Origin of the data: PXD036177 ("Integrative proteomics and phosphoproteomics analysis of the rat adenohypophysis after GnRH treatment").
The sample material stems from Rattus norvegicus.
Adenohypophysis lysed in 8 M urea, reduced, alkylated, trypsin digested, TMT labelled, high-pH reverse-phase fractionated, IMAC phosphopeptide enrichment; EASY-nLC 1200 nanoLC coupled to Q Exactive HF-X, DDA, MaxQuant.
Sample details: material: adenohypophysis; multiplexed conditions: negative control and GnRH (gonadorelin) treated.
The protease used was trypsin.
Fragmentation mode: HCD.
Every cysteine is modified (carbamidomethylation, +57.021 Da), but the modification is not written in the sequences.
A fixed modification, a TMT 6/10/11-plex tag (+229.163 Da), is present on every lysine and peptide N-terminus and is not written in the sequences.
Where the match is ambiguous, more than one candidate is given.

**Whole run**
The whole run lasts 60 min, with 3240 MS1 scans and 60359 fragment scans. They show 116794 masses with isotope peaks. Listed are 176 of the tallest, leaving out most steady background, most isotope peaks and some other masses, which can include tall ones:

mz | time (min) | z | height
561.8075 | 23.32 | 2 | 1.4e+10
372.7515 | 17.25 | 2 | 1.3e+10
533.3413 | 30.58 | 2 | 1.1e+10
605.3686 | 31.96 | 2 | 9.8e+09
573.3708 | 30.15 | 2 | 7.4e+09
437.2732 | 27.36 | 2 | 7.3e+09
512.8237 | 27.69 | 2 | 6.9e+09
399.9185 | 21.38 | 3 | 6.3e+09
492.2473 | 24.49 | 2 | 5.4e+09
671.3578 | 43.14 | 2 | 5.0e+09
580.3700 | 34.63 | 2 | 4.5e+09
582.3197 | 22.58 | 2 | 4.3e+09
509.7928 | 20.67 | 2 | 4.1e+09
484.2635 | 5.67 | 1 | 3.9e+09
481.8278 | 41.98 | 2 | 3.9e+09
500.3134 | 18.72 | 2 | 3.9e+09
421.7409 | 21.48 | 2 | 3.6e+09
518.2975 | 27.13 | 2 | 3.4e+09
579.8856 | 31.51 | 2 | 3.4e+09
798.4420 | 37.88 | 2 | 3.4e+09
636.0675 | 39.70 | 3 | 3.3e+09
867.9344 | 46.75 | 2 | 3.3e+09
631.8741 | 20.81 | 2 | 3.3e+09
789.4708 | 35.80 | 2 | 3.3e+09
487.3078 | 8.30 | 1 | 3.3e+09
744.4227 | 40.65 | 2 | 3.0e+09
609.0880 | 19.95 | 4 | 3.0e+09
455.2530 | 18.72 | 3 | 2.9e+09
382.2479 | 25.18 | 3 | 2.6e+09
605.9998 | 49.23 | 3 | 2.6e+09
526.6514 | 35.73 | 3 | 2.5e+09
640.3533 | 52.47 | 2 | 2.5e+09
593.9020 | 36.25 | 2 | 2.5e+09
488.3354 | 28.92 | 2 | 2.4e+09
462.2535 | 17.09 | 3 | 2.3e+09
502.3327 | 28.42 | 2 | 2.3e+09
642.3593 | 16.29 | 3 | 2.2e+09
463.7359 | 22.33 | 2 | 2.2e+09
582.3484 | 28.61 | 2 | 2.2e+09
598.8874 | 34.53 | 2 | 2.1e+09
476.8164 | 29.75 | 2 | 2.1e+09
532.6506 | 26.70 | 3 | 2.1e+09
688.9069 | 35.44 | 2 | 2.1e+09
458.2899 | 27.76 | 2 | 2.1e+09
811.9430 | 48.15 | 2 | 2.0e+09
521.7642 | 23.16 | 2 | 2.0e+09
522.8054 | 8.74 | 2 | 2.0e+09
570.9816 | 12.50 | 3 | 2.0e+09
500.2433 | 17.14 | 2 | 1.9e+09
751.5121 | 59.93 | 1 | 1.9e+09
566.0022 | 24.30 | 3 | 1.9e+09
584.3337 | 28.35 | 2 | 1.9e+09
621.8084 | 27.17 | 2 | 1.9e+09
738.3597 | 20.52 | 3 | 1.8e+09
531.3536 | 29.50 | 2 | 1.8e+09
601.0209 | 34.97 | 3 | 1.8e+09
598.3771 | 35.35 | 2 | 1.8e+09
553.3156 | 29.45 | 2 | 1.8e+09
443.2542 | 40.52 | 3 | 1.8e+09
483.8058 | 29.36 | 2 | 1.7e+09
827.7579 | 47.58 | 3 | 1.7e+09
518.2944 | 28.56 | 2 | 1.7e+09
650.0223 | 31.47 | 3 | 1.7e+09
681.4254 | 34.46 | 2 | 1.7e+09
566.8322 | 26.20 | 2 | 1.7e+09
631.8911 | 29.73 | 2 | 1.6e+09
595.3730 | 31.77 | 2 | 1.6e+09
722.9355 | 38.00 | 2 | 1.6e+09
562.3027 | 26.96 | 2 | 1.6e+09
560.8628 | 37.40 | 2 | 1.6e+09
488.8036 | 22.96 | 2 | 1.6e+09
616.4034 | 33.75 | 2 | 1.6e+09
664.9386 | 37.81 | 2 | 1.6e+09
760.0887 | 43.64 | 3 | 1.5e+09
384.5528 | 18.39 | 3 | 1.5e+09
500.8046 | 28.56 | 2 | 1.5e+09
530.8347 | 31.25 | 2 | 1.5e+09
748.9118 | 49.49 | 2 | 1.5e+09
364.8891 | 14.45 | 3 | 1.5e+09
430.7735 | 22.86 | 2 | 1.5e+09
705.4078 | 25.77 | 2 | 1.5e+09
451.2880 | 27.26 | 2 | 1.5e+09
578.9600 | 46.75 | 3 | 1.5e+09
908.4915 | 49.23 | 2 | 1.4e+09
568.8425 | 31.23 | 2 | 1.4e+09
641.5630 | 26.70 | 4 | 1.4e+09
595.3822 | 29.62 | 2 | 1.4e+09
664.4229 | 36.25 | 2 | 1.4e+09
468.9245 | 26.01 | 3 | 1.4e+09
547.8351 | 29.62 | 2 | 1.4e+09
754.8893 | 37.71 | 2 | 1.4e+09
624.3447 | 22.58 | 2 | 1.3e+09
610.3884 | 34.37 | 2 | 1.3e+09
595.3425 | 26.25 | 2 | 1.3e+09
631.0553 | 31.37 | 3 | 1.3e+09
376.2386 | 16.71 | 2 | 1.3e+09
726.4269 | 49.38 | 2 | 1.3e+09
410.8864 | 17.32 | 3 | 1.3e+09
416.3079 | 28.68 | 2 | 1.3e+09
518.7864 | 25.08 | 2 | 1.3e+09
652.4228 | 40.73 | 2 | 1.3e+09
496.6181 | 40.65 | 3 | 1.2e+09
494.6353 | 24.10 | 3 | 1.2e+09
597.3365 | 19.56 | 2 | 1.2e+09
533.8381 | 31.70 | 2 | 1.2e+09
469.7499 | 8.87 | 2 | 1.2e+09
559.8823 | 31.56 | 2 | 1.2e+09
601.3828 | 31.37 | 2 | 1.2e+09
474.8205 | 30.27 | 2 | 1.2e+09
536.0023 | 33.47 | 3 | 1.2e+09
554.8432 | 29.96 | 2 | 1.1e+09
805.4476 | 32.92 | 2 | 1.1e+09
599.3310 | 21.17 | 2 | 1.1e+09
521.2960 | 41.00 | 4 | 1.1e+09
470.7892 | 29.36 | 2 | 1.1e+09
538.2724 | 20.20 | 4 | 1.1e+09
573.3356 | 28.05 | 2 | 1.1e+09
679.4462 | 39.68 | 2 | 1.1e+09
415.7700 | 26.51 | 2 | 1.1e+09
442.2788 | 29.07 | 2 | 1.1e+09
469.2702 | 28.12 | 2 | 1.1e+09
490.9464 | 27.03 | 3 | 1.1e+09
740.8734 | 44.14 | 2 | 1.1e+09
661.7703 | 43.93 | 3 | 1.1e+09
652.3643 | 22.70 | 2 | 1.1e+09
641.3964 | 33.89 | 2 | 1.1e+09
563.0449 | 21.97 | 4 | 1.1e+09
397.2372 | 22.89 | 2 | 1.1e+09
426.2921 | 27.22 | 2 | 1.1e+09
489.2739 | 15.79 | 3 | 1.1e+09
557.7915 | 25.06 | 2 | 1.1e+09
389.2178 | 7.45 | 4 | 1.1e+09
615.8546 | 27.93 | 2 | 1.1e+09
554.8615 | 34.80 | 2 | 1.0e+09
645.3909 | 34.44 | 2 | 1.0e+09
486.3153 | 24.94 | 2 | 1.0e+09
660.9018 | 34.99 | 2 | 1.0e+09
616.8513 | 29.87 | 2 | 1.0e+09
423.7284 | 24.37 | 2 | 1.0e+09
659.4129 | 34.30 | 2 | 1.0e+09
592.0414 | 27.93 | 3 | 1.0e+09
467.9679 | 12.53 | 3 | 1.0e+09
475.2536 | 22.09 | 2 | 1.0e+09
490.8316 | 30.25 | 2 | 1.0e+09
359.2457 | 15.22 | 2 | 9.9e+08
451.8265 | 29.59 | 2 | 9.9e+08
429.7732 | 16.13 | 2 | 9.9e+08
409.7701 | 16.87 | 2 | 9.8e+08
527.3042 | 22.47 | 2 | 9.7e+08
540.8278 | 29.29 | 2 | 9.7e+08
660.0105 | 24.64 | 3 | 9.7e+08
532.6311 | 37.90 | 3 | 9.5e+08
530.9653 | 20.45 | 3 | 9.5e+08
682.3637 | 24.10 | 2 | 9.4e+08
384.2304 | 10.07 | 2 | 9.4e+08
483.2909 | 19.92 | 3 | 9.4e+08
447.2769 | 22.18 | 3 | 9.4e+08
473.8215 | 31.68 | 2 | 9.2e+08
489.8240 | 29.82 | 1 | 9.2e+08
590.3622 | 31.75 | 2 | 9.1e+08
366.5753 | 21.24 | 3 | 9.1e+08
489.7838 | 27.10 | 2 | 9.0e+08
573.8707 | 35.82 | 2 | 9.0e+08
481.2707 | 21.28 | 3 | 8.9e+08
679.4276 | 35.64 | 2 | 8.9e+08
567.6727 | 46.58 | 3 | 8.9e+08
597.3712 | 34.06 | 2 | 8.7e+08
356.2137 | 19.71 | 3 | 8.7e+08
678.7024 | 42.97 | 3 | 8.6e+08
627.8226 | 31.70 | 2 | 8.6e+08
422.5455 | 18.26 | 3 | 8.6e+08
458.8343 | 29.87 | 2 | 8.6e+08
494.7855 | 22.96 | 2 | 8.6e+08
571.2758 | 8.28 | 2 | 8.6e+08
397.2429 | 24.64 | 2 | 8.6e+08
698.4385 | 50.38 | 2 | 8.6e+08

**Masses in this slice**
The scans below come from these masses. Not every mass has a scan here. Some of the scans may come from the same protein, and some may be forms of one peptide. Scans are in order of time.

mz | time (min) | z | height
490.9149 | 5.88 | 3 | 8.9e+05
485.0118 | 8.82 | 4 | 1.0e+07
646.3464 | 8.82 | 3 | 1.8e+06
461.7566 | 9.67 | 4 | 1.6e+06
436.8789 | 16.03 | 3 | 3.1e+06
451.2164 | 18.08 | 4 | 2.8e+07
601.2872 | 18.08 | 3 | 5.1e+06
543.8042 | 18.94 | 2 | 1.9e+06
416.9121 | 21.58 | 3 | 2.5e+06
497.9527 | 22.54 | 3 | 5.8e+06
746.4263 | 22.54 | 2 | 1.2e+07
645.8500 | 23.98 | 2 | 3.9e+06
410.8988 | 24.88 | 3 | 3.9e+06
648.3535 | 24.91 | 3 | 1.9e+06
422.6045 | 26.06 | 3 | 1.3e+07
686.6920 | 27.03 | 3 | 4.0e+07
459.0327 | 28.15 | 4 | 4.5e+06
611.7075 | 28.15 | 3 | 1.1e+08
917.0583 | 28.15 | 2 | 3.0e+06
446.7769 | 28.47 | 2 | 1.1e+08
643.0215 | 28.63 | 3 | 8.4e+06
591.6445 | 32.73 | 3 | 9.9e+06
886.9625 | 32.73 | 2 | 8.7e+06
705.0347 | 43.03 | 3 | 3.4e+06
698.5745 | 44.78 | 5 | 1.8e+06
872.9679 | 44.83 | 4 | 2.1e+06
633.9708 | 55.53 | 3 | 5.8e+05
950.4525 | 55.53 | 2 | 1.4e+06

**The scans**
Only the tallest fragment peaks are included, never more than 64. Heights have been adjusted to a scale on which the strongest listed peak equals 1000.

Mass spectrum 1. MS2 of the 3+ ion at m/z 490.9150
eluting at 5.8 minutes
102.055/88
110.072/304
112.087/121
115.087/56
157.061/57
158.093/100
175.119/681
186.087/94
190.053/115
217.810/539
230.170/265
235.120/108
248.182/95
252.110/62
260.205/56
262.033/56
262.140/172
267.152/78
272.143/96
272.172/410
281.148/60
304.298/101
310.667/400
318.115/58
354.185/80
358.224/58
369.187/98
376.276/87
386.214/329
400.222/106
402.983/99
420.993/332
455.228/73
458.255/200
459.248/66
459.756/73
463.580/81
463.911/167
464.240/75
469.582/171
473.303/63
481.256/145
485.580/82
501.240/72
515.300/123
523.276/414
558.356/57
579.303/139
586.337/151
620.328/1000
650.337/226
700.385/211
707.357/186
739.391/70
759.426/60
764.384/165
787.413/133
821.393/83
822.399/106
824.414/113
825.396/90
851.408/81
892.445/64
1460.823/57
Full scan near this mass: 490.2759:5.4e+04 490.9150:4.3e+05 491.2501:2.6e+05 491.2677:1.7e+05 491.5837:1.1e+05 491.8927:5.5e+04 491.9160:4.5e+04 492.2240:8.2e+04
Hits:
1. M(+15.99)TTANSPHNPR, probability 0.99
Identified fragments:
- 110.072: imm(H)
- 112.087: imm(R-NH3)
- 158.093: y1-NH3
- 175.119: y1
- 186.087: int. AN
- 230.170: intact tag
- 235.120: int. PH
- 252.110: int. HN
- 262.140: y4++
- 272.172: y2
- 310.667: y5++
- 354.185: y6++
- 369.187: y3-NH3
- 386.214: y3
- 469.582: parent-CH4SO+++
- 515.300: b3-CH4SO
- 523.276: y4
- 579.303: b3
- 586.337: b4-CH4SO
- 620.328: y5
- 650.337: b4
- 700.385: b5-CH4SO
- 707.357: y6
- 764.384: b5
- 787.413: b6-CH4SO
- 821.393: y7
- 851.408: b6
- 892.445: y8

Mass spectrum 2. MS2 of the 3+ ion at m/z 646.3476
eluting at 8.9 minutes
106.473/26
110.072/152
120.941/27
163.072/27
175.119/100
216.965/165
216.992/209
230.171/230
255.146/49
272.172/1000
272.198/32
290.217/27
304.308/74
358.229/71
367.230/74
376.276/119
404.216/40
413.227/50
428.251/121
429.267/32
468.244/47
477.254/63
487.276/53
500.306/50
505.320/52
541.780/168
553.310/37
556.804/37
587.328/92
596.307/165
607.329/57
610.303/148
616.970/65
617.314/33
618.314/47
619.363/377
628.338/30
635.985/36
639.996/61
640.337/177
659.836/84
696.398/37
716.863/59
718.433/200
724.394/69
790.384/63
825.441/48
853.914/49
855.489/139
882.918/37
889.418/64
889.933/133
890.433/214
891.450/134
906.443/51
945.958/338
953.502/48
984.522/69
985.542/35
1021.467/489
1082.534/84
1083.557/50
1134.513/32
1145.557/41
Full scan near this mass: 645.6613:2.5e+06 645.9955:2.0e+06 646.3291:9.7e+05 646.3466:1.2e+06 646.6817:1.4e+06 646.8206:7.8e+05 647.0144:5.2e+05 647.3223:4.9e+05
Hits:
1. GAAASHTQEHVNEK, probability 0.99
Identified fragments:
- 110.072: imm(H)
- 230.171: intact tag
- 358.229: b2
- 376.276: y1
- 404.216: b7-H2O++
- 413.227: b7++
- 428.251: y5++
- 429.267: b3
- 468.244: b8-H2O++
- 477.254: b8++
- 500.306: b4
- 505.320: y2
- 541.780: b9++
- 556.804: y7++
- 587.328: b5
- 607.329: y8++
- 610.303: b10++
- 619.363: y3
- 640.337: parent-H2O+++
- 659.836: b11++
- 696.398: a6
- 716.863: b12++
- 718.433: y4
- 724.394: b6
- 825.441: b7
- 855.489: y5
- 953.502: b8
- 984.522: y6
- 1082.534: b9

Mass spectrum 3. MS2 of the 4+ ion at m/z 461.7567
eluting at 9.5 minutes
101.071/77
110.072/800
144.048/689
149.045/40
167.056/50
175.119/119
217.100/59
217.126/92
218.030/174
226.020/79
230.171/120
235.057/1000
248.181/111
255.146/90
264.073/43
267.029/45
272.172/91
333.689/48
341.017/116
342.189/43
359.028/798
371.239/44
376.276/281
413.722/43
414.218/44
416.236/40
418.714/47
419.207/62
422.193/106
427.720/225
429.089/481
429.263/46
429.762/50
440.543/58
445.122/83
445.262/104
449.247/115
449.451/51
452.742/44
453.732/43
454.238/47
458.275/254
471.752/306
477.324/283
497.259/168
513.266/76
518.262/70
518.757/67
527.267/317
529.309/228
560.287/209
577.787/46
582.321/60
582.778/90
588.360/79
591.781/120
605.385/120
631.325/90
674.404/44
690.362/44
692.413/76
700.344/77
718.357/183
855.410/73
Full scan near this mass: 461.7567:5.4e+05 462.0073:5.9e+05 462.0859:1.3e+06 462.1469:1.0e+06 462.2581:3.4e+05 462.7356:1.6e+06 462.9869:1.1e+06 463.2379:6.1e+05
Hits:
1. SQHTGNAQVSQTK, probability 0.99
Identified fragments:
- 101.071: imm(Q)
- 110.072: imm(H)
- 230.171: intact tag
- 342.189: b4++
- 376.276: y1
- 418.714: b6-H2O++
- 419.207: b6-NH3++
- 427.720: b6++
- 445.262: b2
- 454.238: b7-H2O++
- 477.324: y2
- 518.262: b8-H2O++
- 518.757: b8-NH3++
- 527.267: b8++
- 582.321: b3
- 588.360: y3-NH3
- 605.385: y3
- 674.404: y4-H2O
- 692.413: y4

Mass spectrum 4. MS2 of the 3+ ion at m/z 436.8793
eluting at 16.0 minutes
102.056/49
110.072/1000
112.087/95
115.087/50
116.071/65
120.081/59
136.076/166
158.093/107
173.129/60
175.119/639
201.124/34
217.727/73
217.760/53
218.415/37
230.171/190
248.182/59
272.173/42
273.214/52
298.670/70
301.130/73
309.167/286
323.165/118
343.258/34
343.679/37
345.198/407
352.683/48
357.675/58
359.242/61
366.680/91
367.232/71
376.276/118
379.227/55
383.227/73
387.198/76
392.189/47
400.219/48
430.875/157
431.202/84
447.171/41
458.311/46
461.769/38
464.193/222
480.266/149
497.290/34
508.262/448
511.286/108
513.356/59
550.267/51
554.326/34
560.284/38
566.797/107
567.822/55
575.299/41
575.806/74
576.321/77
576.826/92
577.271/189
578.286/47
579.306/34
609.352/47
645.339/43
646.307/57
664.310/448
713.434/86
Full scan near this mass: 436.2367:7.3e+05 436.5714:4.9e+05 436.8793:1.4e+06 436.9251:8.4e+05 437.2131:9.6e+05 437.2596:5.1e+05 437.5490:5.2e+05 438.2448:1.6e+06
Hits:
1. DYHSLCER, probability 0.99
Identified fragments:
- 102.056: imm(E)
- 110.072: imm(H)
- 112.087: imm(R-NH3)
- 136.076: imm(Y)
- 158.093: y1-NH3
- 173.129: int. SL-CO
- 175.119: y1
- 201.124: int. SL
- 230.171: intact tag
- 301.130: int. YH
- 323.165: b3++
- 345.198: b1
- 357.675: b4-H2O++
- 366.680: b4++
- 430.875: parent-H2O+++
- 431.202: parent-NH3+++
- 447.171: y3-NH3
- 464.193: y3
- 480.266: a2
- 508.262: b2
- 577.271: y4
- 664.310: y5

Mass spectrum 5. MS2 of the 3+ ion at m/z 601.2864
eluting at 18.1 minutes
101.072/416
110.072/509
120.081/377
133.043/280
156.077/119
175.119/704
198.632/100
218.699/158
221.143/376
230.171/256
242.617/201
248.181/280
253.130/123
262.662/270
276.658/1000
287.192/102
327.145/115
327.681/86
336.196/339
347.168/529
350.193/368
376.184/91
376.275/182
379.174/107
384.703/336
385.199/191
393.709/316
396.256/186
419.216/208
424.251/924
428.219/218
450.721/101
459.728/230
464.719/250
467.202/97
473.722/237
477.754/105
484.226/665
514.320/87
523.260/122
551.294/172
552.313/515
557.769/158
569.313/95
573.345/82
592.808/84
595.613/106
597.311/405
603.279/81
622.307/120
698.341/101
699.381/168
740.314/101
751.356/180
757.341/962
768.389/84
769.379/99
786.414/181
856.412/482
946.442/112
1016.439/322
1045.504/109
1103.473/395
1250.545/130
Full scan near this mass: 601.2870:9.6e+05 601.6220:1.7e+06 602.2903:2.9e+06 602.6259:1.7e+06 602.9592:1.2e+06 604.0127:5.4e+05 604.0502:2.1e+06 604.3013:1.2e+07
Hits:
1. GHQFSCVCLHGDR, probability 0.99
Identified fragments:
- 101.072: imm(Q)
- 110.072: imm(H)
- 120.081: imm(F)
- 133.043: imm(C(cam))
- 175.119: y1
- 230.171: intact tag
- 242.617: y4++
- 276.658: b3++
- 287.192: b1
- 347.168: y3
- 350.193: b4++
- 379.174: y6++
- 384.703: b5-H2O++
- 385.199: b5-NH3++
- 393.709: b5++
- 396.256: a2
- 424.251: b2
- 464.719: b6-H2O++
- 467.202: y4-NH3
- 473.722: b6++
- 484.226: y4
- 523.260: b7++
- 552.313: b3
- 595.613: parent-NH3+++
- 597.311: y5
- 603.279: b8++
- 699.381: b4
- 740.314: y6-NH3
- 757.341: y6
- 769.379: b5-NH3
- 786.414: b5
- 856.412: y7
- 946.442: b6
- 1016.439: y8
- 1045.504: b7
- 1103.473: y9
- 1250.545: y10

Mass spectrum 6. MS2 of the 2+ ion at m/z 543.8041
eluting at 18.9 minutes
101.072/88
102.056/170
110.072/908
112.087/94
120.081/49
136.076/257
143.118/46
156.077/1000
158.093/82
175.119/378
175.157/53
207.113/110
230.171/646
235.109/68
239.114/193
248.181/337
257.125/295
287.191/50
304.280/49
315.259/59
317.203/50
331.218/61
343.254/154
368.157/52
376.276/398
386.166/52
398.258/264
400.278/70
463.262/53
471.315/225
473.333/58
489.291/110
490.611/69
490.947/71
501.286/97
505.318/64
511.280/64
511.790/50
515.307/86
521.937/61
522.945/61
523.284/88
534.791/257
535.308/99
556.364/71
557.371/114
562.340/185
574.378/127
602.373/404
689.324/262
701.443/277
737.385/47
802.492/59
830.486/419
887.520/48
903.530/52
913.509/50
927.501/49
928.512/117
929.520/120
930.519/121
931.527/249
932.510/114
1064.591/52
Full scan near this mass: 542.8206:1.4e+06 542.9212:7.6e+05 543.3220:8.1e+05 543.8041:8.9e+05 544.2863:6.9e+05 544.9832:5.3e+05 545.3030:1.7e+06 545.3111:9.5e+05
Hits:
1. TTGIVETH, probability 0.99
Identified fragments:
- 102.056: imm(E)
- 110.072: imm(H)
- 156.077: y1
- 230.171: intact tag
- 239.114: y2-H2O
- 257.125: y2
- 331.218: b1
- 368.157: y3-H2O
- 386.166: y3
- 489.291: b3
- 534.791: parent-H2O++
- 574.378: a4
- 602.373: b4
- 701.443: b5
- 802.492: a6
- 830.486: b6
- 903.530: a7
- 913.509: b7-H2O
- 931.527: b7

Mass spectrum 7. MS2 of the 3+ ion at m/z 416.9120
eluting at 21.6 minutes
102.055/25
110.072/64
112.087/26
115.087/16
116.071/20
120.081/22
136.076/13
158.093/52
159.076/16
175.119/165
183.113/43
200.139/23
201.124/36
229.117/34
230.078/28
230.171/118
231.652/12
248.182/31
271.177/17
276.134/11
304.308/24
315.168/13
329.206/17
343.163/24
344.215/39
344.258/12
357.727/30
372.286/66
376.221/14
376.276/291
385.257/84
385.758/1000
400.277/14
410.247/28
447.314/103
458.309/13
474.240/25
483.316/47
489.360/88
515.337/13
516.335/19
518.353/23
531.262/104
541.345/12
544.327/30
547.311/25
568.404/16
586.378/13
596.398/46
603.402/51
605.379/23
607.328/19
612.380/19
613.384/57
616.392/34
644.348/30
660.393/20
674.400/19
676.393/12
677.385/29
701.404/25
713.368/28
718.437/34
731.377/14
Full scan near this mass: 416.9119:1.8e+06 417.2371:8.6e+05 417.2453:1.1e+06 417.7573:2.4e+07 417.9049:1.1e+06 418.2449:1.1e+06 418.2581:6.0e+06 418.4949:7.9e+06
Hits:
1. EDGISAAK, probability 0.99
Identified fragments:
- 102.055: imm(E)
- 230.171: intact tag
- 376.276: y1
- 447.314: y2
- 474.240: b2
- 518.353: y3
- 531.262: b3
- 605.379: y4
- 644.348: b4
- 713.368: b5-H2O
- 731.377: b5

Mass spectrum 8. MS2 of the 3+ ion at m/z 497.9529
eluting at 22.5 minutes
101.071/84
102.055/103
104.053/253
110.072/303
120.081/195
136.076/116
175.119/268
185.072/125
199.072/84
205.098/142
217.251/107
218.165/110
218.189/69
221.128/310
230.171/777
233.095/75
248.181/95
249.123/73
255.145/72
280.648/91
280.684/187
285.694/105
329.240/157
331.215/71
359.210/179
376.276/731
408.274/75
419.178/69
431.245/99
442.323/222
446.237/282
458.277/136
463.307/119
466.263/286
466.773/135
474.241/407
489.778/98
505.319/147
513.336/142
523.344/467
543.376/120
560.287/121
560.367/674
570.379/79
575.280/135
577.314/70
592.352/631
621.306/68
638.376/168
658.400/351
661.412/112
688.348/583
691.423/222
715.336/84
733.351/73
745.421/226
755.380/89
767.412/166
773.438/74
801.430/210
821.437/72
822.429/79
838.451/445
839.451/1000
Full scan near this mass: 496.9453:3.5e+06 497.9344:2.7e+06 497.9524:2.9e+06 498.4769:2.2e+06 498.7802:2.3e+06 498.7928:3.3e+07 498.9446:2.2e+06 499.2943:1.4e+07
Hits:
1. SNEQIVSEK, probability 0.99
Identified fragments:
- 101.071: imm(Q)
- 102.055: imm(E)
- 230.171: intact tag
- 376.276: y1
- 431.245: b2
- 505.319: y2
- 560.287: b3
- 592.352: y3
- 688.348: b4
- 691.423: y4
- 773.438: a5
- 801.430: b5

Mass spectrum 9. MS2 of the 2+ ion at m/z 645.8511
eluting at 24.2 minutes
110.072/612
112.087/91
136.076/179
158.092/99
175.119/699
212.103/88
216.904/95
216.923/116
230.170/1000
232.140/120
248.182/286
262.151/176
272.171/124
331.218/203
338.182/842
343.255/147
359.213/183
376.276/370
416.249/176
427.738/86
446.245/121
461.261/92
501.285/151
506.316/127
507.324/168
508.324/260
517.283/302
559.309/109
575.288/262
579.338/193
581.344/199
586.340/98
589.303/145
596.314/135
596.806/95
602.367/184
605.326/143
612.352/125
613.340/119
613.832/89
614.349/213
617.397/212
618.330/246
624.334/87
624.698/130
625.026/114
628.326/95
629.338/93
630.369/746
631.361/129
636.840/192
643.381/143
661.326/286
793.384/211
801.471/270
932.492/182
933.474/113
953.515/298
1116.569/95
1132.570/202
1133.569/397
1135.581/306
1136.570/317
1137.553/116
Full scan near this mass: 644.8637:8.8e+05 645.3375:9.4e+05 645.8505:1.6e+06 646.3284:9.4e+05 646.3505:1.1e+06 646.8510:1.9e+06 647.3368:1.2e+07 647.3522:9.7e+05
Hits:
1. EGTIPPEYR, probability 0.98
Identified fragments:
- 112.087: imm(R-NH3)
- 136.076: imm(Y)
- 158.092: y1-NH3
- 175.119: y1
- 230.170: intact tag
- 331.218: a1
- 338.182: y2
- 359.213: b1
- 517.283: b3
- 612.352: b4-H2O
- 630.369: b4
- 636.840: parent-H2O++
- 661.326: y5
- 932.492: y8
- 953.515: b7

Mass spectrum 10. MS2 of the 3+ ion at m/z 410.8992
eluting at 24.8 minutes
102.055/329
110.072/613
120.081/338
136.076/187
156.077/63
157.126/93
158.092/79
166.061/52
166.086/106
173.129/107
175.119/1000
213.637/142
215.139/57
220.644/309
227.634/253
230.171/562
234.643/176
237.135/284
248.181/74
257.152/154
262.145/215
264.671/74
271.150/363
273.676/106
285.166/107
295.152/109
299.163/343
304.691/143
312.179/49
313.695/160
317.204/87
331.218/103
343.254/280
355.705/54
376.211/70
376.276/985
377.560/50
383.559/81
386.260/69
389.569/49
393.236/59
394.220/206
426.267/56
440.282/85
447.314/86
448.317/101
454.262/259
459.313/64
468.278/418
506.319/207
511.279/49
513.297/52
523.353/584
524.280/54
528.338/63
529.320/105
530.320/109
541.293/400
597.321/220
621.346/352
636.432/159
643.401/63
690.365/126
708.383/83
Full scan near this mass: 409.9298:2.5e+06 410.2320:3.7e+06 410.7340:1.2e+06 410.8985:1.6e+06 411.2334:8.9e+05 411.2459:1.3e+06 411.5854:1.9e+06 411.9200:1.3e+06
Hits:
1. SHSAEGGK, probability 0.65
Identified fragments:
- 102.055: imm(E)
- 110.072: imm(H)
- 227.634: b2++
- 230.171: intact tag
- 262.145: b3-H2O++
- 271.150: b3++
- 317.204: b1
- 376.276: y1
- 426.267: a2
- 454.262: b2
- 513.297: a3
- 541.293: b3

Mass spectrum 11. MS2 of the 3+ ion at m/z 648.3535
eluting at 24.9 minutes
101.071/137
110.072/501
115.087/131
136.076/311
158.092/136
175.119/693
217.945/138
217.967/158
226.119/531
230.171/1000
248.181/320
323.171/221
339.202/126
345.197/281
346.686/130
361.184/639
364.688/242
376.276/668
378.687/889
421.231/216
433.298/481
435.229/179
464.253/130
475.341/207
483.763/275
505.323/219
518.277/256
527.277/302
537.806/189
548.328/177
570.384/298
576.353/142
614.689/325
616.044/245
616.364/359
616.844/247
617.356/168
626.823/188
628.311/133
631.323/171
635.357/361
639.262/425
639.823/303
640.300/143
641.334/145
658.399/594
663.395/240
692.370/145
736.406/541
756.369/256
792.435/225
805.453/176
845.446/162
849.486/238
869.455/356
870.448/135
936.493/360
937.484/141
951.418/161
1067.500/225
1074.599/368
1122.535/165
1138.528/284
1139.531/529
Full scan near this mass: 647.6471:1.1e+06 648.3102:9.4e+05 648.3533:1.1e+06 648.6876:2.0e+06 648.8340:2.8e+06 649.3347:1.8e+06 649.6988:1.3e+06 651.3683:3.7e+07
Hits:
1. M(+15.99)HNQIPQITSDGK, probability 0.99
Identified fragments:
- 101.071: imm(Q)
- 110.072: imm(H)
- 230.171: intact tag
- 339.202: int. QIP
- 376.276: y1
- 378.687: b4++
- 433.298: y2
- 435.229: b5++
- 483.763: b6++
- 537.806: y8++
- 548.328: y3
- 617.356: y4-H2O
- 628.311: b3
- 635.357: y4
- 692.370: b4-CH4SO
- 736.406: y5
- 756.369: b4
- 805.453: b5-CH4SO
- 849.486: y6
- 869.455: b5
- 1074.599: y8

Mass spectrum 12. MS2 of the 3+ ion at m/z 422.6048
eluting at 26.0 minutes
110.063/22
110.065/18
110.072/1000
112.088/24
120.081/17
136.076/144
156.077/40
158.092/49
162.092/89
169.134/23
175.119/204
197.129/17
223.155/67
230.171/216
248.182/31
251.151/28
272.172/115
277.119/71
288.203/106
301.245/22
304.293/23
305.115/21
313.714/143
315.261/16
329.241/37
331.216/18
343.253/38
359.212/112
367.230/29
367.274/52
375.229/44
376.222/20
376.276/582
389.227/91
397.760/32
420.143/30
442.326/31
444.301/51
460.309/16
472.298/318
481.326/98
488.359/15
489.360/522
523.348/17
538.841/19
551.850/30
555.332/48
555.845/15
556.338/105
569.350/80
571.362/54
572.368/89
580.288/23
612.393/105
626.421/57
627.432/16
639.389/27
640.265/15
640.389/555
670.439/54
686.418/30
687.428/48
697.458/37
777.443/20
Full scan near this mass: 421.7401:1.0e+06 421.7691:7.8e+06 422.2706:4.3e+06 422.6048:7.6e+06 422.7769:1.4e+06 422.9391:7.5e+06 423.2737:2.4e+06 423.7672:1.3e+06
Hits:
1. EIPAHIK, probability 0.99
Identified fragments:
- 110.072: imm(H)
- 223.155: int. HI-CO
- 230.171: intact tag
- 251.151: int. HI
- 313.714: y3++
- 331.216: a1
- 359.212: b1
- 376.276: y1
- 389.227: b5++
- 397.760: y5++
- 444.301: a2
- 472.298: b2
- 489.360: y2
- 569.350: b3
- 612.393: a4
- 626.421: y3
- 640.389: b4
- 697.458: y4
- 777.443: b5

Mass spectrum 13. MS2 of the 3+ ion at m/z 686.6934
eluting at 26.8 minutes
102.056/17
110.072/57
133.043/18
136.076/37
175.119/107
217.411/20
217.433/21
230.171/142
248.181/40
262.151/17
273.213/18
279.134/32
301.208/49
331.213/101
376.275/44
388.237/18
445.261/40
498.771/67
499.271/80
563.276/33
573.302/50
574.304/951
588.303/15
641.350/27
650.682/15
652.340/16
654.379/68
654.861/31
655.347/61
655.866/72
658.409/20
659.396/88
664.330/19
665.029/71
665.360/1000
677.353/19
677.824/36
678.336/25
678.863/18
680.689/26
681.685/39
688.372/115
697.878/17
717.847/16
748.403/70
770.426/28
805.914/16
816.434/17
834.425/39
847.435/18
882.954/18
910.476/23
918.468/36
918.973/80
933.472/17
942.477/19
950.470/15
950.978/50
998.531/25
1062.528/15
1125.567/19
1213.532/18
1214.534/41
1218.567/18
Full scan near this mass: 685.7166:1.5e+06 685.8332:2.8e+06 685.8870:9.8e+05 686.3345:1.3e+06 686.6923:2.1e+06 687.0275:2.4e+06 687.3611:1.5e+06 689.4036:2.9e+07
Hits:
1. AM(+15.99)DTLGVEYGDKER, probability 0.99
Identified fragments:
- 102.056: imm(E)
- 136.076: imm(Y)
- 175.119: y1
- 230.171: intact tag
- 273.213: a1
- 301.208: b1
- 331.213: y3++
- 498.771: y6++
- 499.271: y11+++
- 563.276: b3
- 665.360: parent-CH4SO+++
- 680.689: parent-H2O+++
- 697.878: y10++
- 748.403: y11++
- 770.426: b6-CH4SO
- 805.914: y12++
- 816.434: y5-NH3
- 834.425: b6
- 933.472: b13-H2O++
- 942.477: b13++
- 998.531: b8-CH4SO
- 1062.528: b8
- 1125.567: y7

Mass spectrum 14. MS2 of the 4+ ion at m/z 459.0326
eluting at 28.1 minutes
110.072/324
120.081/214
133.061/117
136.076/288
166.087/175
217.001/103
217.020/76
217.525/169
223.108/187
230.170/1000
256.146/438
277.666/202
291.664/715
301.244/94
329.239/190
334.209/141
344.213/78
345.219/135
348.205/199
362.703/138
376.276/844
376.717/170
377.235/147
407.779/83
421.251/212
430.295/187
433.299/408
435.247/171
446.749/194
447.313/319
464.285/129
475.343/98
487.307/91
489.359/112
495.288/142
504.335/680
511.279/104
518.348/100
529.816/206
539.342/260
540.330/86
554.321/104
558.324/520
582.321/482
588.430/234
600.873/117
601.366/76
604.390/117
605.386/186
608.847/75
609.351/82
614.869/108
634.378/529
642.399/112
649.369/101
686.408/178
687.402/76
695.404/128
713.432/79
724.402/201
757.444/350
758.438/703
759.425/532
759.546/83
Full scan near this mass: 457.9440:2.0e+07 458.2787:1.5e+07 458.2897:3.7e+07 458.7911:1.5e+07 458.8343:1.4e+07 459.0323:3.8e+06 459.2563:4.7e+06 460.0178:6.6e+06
Compared with scan 7, this peptide measures about 584.39 Da heavier. The peaks in common include that scan's y1, y2, y3 and y4.
Hits:
1. NLKEDGISAAK, probability 0.99
Identified fragments:
- 230.170: intact tag
- 344.213: b1
- 376.276: y1
- 407.779: b3++
- 447.313: y2
- 518.348: y3
- 529.816: b5++
- 558.324: b6++
- 605.386: y4
- 614.869: b7++

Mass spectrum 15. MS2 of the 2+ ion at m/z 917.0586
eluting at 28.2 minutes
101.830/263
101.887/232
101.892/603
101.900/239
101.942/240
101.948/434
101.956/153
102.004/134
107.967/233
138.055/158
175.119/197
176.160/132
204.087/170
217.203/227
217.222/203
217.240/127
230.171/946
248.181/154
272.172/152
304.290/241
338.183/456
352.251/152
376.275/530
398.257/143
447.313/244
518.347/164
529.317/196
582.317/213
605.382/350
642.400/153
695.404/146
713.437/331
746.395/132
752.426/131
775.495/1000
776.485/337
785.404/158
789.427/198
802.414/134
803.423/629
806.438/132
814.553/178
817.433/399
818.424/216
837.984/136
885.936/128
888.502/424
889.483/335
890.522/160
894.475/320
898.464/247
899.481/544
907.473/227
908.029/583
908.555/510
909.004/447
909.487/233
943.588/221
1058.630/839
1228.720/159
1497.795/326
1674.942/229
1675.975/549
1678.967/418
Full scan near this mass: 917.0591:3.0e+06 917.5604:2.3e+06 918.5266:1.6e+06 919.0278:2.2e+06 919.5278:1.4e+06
The same neutral mass as scan 14, in a different charge state and at about the same time. Recurring here: that scan's y1, y2, y3 and y4.
Hits:
1. NLKEDGISAAK, probability 0.99
Identified fragments:
- 230.171: intact tag
- 376.275: y1
- 447.313: y2
- 518.347: y3
- 605.382: y4
- 775.495: y6
- 814.553: b3
- 890.522: y7
- 908.555: parent-NH3++
- 943.588: b4
- 1058.630: b5
- 1228.720: b7

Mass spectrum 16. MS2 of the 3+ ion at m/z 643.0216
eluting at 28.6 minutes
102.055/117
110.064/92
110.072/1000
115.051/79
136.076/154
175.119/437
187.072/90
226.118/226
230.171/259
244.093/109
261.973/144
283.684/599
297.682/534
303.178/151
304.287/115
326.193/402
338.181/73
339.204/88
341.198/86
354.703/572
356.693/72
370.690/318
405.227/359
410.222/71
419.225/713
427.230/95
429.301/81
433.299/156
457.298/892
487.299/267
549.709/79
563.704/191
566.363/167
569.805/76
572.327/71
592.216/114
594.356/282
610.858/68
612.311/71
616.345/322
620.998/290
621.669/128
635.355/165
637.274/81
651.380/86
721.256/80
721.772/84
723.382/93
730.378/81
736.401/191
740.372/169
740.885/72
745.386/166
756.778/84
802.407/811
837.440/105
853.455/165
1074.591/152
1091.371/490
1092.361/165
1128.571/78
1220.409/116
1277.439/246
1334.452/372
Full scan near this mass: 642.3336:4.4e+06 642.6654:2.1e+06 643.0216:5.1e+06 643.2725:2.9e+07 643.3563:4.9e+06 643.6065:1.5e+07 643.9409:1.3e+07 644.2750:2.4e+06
Compared with scan 11, the neutral mass is about 16.00 Da lighter. Recurring here: that scan's y2, y4, y5 and y8. Shifted by that mass, divided by the ion's charge: scan 11's b3 to 612.311, b4 to 740.372, b4++ to 370.690, b5 to 853.455, b5++ to 427.230.
Hits:
1. MHNQIPQITSDGK, probability 0.99
Identified fragments:
- 110.072: imm(H)
- 230.171: intact tag
- 370.690: b4++
- 427.230: b5++
- 433.299: y2
- 612.311: b3
- 635.355: y4
- 736.401: y5
- 740.372: b4
- 853.455: b5
- 1074.591: y8

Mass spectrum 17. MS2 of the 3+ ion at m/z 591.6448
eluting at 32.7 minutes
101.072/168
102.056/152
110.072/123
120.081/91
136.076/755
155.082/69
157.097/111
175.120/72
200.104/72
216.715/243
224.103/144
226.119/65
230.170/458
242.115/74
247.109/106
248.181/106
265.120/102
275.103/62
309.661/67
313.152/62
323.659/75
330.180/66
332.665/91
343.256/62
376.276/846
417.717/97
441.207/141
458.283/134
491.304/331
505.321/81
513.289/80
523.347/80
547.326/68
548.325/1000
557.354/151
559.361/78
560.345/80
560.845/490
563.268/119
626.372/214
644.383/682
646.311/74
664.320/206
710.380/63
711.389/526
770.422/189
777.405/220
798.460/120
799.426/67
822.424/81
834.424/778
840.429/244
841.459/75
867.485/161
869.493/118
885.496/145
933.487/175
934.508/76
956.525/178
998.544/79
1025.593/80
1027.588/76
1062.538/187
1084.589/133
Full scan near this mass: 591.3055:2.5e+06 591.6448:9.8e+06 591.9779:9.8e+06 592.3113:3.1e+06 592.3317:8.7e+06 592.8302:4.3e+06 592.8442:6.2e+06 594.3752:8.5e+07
Against scan 13, this peptide measures about 285.15 Da lighter. Recurring here: that scan's b3, b6 and b8. Shifted by that mass: that scan's y7 to 840.429 (y5 here).
Hits:
1. AM(+15.99)DTLGVEYGDK, probability 0.99
Identified fragments:
- 102.056: imm(E)
- 136.076: imm(Y)
- 157.097: int. GV
- 230.170: intact tag
- 376.276: y1
- 491.304: y2
- 548.325: y3
- 563.268: b3
- 646.311: b4-H2O
- 664.320: b4
- 711.389: y4
- 770.422: b6-CH4SO
- 777.405: b5
- 822.424: y5-H2O
- 834.424: b6
- 840.429: y5
- 869.493: b7-CH4SO
- 933.487: b7
- 1062.538: b8

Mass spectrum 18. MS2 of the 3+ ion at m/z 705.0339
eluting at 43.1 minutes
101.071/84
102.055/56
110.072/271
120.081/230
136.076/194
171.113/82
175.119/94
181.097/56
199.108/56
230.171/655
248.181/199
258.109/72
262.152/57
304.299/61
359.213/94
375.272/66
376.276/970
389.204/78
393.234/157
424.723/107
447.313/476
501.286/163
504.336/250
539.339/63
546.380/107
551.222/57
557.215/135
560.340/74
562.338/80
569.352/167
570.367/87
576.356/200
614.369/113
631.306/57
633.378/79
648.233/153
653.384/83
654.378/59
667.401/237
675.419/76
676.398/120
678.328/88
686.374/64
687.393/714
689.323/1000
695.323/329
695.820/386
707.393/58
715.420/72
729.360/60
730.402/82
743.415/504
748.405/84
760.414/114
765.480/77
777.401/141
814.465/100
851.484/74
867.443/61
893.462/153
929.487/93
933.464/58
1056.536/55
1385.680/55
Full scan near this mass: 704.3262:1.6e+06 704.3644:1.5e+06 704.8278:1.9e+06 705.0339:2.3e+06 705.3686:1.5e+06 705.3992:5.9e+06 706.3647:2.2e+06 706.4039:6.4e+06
Hits:
1. GVDLEPTDQDFYQK, probability 0.99
Identified fragments:
- 101.071: imm(Q)
- 102.055: imm(E)
- 120.081: imm(F)
- 136.076: imm(Y)
- 230.171: intact tag
- 376.276: y1
- 501.286: b3
- 504.336: y2
- 614.369: b4
- 667.401: y3
- 715.420: a5
- 743.415: b5
- 814.465: y4
- 929.487: y5
- 1056.536: b8

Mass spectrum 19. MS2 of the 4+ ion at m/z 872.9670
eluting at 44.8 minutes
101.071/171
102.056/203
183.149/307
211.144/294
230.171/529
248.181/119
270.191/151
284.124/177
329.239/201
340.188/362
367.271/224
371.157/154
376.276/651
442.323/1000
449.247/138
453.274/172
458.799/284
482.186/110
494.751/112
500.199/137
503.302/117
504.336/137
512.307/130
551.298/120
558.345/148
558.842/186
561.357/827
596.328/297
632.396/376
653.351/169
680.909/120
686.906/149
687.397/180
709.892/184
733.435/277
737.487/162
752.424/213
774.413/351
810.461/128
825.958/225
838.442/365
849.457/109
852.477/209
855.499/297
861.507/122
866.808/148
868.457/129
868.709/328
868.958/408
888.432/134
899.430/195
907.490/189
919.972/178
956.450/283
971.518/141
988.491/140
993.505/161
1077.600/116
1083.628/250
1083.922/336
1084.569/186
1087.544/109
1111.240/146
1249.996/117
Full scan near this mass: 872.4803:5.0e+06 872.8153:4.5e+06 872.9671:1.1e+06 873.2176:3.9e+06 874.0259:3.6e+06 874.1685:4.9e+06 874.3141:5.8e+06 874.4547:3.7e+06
Hits:
1. TKIDCDNLEQYFMQQGGGPDKK, probability 0.99
Identified fragments:
- 101.071: imm(Q)
- 102.056: imm(E)
- 230.171: intact tag
- 367.271: y2++
- 376.276: y1
- 458.799: b4++
- 558.842: y7++
- 596.328: b6++
- 653.351: b7++
- 686.906: y9++
- 709.892: b8++
- 752.424: y10++
- 774.413: b9++
- 825.958: y11++
- 838.442: b10++
- 868.457: parent-H2O++++
- 868.709: parent-NH3++++
- 868.958: parent-NH3++++ isotope
- 907.490: y12++
- 919.972: b11++
- 971.518: y13++
- 993.505: b12++

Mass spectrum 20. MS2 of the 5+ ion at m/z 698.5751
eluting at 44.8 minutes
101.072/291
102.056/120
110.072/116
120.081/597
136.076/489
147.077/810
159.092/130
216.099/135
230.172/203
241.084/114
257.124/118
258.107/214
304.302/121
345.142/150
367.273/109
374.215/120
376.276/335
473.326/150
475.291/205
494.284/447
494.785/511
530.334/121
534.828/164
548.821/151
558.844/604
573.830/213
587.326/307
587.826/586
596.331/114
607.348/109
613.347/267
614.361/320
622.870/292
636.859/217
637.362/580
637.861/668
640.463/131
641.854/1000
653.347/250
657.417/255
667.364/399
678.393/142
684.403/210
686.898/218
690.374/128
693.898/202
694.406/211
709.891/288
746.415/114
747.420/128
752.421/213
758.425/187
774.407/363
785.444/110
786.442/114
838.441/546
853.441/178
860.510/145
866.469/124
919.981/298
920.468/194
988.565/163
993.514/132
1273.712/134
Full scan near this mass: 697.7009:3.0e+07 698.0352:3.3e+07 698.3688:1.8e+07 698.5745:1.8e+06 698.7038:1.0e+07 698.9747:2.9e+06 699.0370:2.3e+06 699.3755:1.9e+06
Same neutral mass as scan 19, in a different charge state and at about the same time. Shared peaks include that scan's b10++, b11++, b12++, y1, y2++, y7++, y9++ and y10++.
Hits:
1. TKIDCDNLEQYFMQQGGGPDKK, probability 0.99
Identified fragments:
- 101.072: imm(Q)
- 102.056: imm(E)
- 120.081: imm(F)
- 136.076: imm(Y)
- 230.172: intact tag
- 367.273: y2++
- 376.276: y1
- 530.334: y6++
- 558.844: y7++
- 587.326: b6-H2O++
- 596.331: b6++
- 614.361: y8-NH3++
- 622.870: y8++
- 653.347: b7++
- 678.393: y9-NH3++
- 686.898: y9++
- 709.891: b8++
- 752.421: y10++
- 774.407: b9++
- 838.441: b10++
- 919.981: b11++
- 993.514: b12++

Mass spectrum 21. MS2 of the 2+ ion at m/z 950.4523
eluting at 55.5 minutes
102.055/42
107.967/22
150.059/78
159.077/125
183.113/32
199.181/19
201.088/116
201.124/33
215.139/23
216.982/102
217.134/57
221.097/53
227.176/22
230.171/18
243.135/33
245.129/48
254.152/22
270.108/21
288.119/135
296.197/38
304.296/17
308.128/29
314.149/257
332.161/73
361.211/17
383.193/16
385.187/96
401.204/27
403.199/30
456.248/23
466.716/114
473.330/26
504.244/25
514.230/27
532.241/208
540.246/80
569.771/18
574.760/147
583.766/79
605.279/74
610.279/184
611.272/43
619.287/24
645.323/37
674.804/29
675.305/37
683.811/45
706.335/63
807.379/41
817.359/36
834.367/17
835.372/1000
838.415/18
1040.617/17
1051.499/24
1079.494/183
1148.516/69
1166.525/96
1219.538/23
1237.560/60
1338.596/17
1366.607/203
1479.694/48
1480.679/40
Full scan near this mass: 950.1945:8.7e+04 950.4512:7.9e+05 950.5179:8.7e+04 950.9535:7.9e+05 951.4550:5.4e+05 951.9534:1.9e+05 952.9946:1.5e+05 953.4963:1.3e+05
Hits:
1. MEDTEPFSAELLSAM, probability 0.99
Identified fragments:
- 102.055: imm(E)
- 150.059: y1
- 159.077: int. SA
- 183.113: int. LS-H2O
- 199.181: int. LL-CO
- 201.088: int. AE
- 201.124: int. LS
- 215.139: int. EL-CO
- 217.134: int. PF-CO
- 221.097: y2
- 227.176: int. LL
- 230.171: intact tag
- 243.135: int. EL
- 245.129: int. PF
- 270.108: int. SAE-H2O
- 288.119: int. SAE
- 308.128: y3
- 314.149: int. PFS-H2O
- 332.161: int. PFS
- 361.211: b1
- 401.204: int. SAEL
- 403.199: y4-H2O
- 532.241: int. PFSAE
- 605.279: b3
- 645.323: y6-H2O
- 706.335: b4
- 807.379: a5
- 817.359: b5-H2O
- 835.372: b5
- 1051.499: a7
- 1079.494: b7
- 1148.516: b8-H2O
- 1166.525: b8
- 1237.560: b9
- 1366.607: b10
- 1479.694: b11

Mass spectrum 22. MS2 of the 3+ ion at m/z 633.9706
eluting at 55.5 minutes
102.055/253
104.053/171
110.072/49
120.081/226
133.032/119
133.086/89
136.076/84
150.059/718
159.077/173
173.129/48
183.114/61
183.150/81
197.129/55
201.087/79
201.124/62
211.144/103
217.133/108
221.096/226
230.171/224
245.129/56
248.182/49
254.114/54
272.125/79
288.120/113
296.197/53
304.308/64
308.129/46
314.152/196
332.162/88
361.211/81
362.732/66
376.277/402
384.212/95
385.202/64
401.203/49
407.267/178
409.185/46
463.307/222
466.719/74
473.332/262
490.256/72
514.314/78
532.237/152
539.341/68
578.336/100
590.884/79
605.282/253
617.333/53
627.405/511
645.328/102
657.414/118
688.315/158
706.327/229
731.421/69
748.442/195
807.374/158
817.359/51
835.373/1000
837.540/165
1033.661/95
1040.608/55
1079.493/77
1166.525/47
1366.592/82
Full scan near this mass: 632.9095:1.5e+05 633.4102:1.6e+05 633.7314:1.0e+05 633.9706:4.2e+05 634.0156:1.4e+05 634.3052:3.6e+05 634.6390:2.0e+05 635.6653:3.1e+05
Same neutral mass as scan 21, at another charge and at about the same time. The peaks in common include scan 21's b3, b4, b5, b7, b8, y1, y2 and y3.
Hits:
1. MEDTEPFSAELLSAM, probability 0.99
Identified fragments:
- 102.055: imm(E)
- 104.053: imm(M)
- 120.081: imm(F)
- 150.059: y1
- 221.096: y2
- 230.171: intact tag
- 288.120: int. SAE
- 308.129: y3
- 314.152: int. PFS-H2O
- 332.162: int. PFS
- 361.211: b1
- 401.203: int. SAEL
- 490.256: b2
- 532.237: int. PFSAE
- 605.282: b3
- 645.328: y6-H2O
- 688.315: b4-H2O
- 706.327: b4
- 807.374: a5
- 817.359: b5-H2O
- 835.373: b5
- 1079.493: b7
- 1166.525: b8

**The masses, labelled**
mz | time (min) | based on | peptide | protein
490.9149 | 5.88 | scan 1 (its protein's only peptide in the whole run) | M(+15.99)TTANSPHNPR | Rnls (rests on one peptide)
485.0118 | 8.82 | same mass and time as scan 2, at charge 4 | GAAASHTQEHVNEK | Cast
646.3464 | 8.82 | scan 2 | GAAASHTQEHVNEK | Cast
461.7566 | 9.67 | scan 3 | SQHTGNAQVSQTK | Ddx1
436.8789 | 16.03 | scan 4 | DYHSLCER | Grk6
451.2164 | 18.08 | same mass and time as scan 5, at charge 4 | GHQFSCVCLHGDR | Ddx1
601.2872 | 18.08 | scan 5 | GHQFSCVCLHGDR | Ddx1
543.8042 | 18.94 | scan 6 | TTGIVETH | Gnao1 (or a close relative)
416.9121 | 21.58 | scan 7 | EDGISAAK | Gnao1
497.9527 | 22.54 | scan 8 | SNEQIVSEK | Cast
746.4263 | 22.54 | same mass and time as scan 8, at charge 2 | SNEQIVSEK | Cast
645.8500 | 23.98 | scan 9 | EGTIPPEYR | Cast
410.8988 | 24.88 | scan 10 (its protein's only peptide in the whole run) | SHSAEGGK (uncertain) | Protein kinase domain-containing protein (A0ABK0LRM0), if the peptide is right (rests on one peptide)
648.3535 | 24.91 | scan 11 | M(+15.99)HNQIPQITSDGK | Ddx1
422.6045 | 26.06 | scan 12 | EIPAHIK | Ddx1
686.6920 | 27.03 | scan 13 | AM(+15.99)DTLGVEYGDKER | Gnao1
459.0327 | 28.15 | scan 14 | NLKEDGISAAK | Gnao1
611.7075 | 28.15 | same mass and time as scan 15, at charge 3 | NLKEDGISAAK | Gnao1
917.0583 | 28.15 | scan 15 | NLKEDGISAAK | Gnao1
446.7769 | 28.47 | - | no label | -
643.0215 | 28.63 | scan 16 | MHNQIPQITSDGK | Ddx1
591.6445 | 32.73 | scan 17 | AM(+15.99)DTLGVEYGDK | Gnao1
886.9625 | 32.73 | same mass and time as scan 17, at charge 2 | AM(+15.99)DTLGVEYGDK | Gnao1
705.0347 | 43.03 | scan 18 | GVDLEPTDQDFYQK | Grk6
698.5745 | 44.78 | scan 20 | TKIDCDNLEQYFMQQGGGPDKK | Ddx1
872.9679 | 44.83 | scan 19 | TKIDCDNLEQYFMQQGGGPDKK | Ddx1
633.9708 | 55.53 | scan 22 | MEDTEPFSAELLSAM | Gnao1
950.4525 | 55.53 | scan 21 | MEDTEPFSAELLSAM | Gnao1

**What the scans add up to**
- Scans 2, 8 and 9: 3 peptides of Calpastatin (Cast, P27321). These scans cover residues 17-30, 122-130 and 236-244 of its 713 residues.
- Scans 3, 5, 11, 12, 16, 19 and 20: 5 peptides of ATP-dependent RNA helicase DDX1 (Ddx1, Q641Y8). These scans cover residues 217-223, 269-281, 387-399 and 515-549 of its 740 residues.
- Scans 4 and 18: 2 peptides of G protein-coupled receptor kinase 6 (Grk6, P97711). These scans cover residues 52-59 and 488-501 of its 576 residues.
- Scans 6, 7, 13, 14, 15, 17, 21 and 22: 6 peptides of Guanine nucleotide-binding protein G(o) subunit alpha (Gnao1, P59215). These scans cover residues 22-32, 87-100, 114-128 and 182-189 of its 354 residues. 1 of the peptides could also come from a close relative.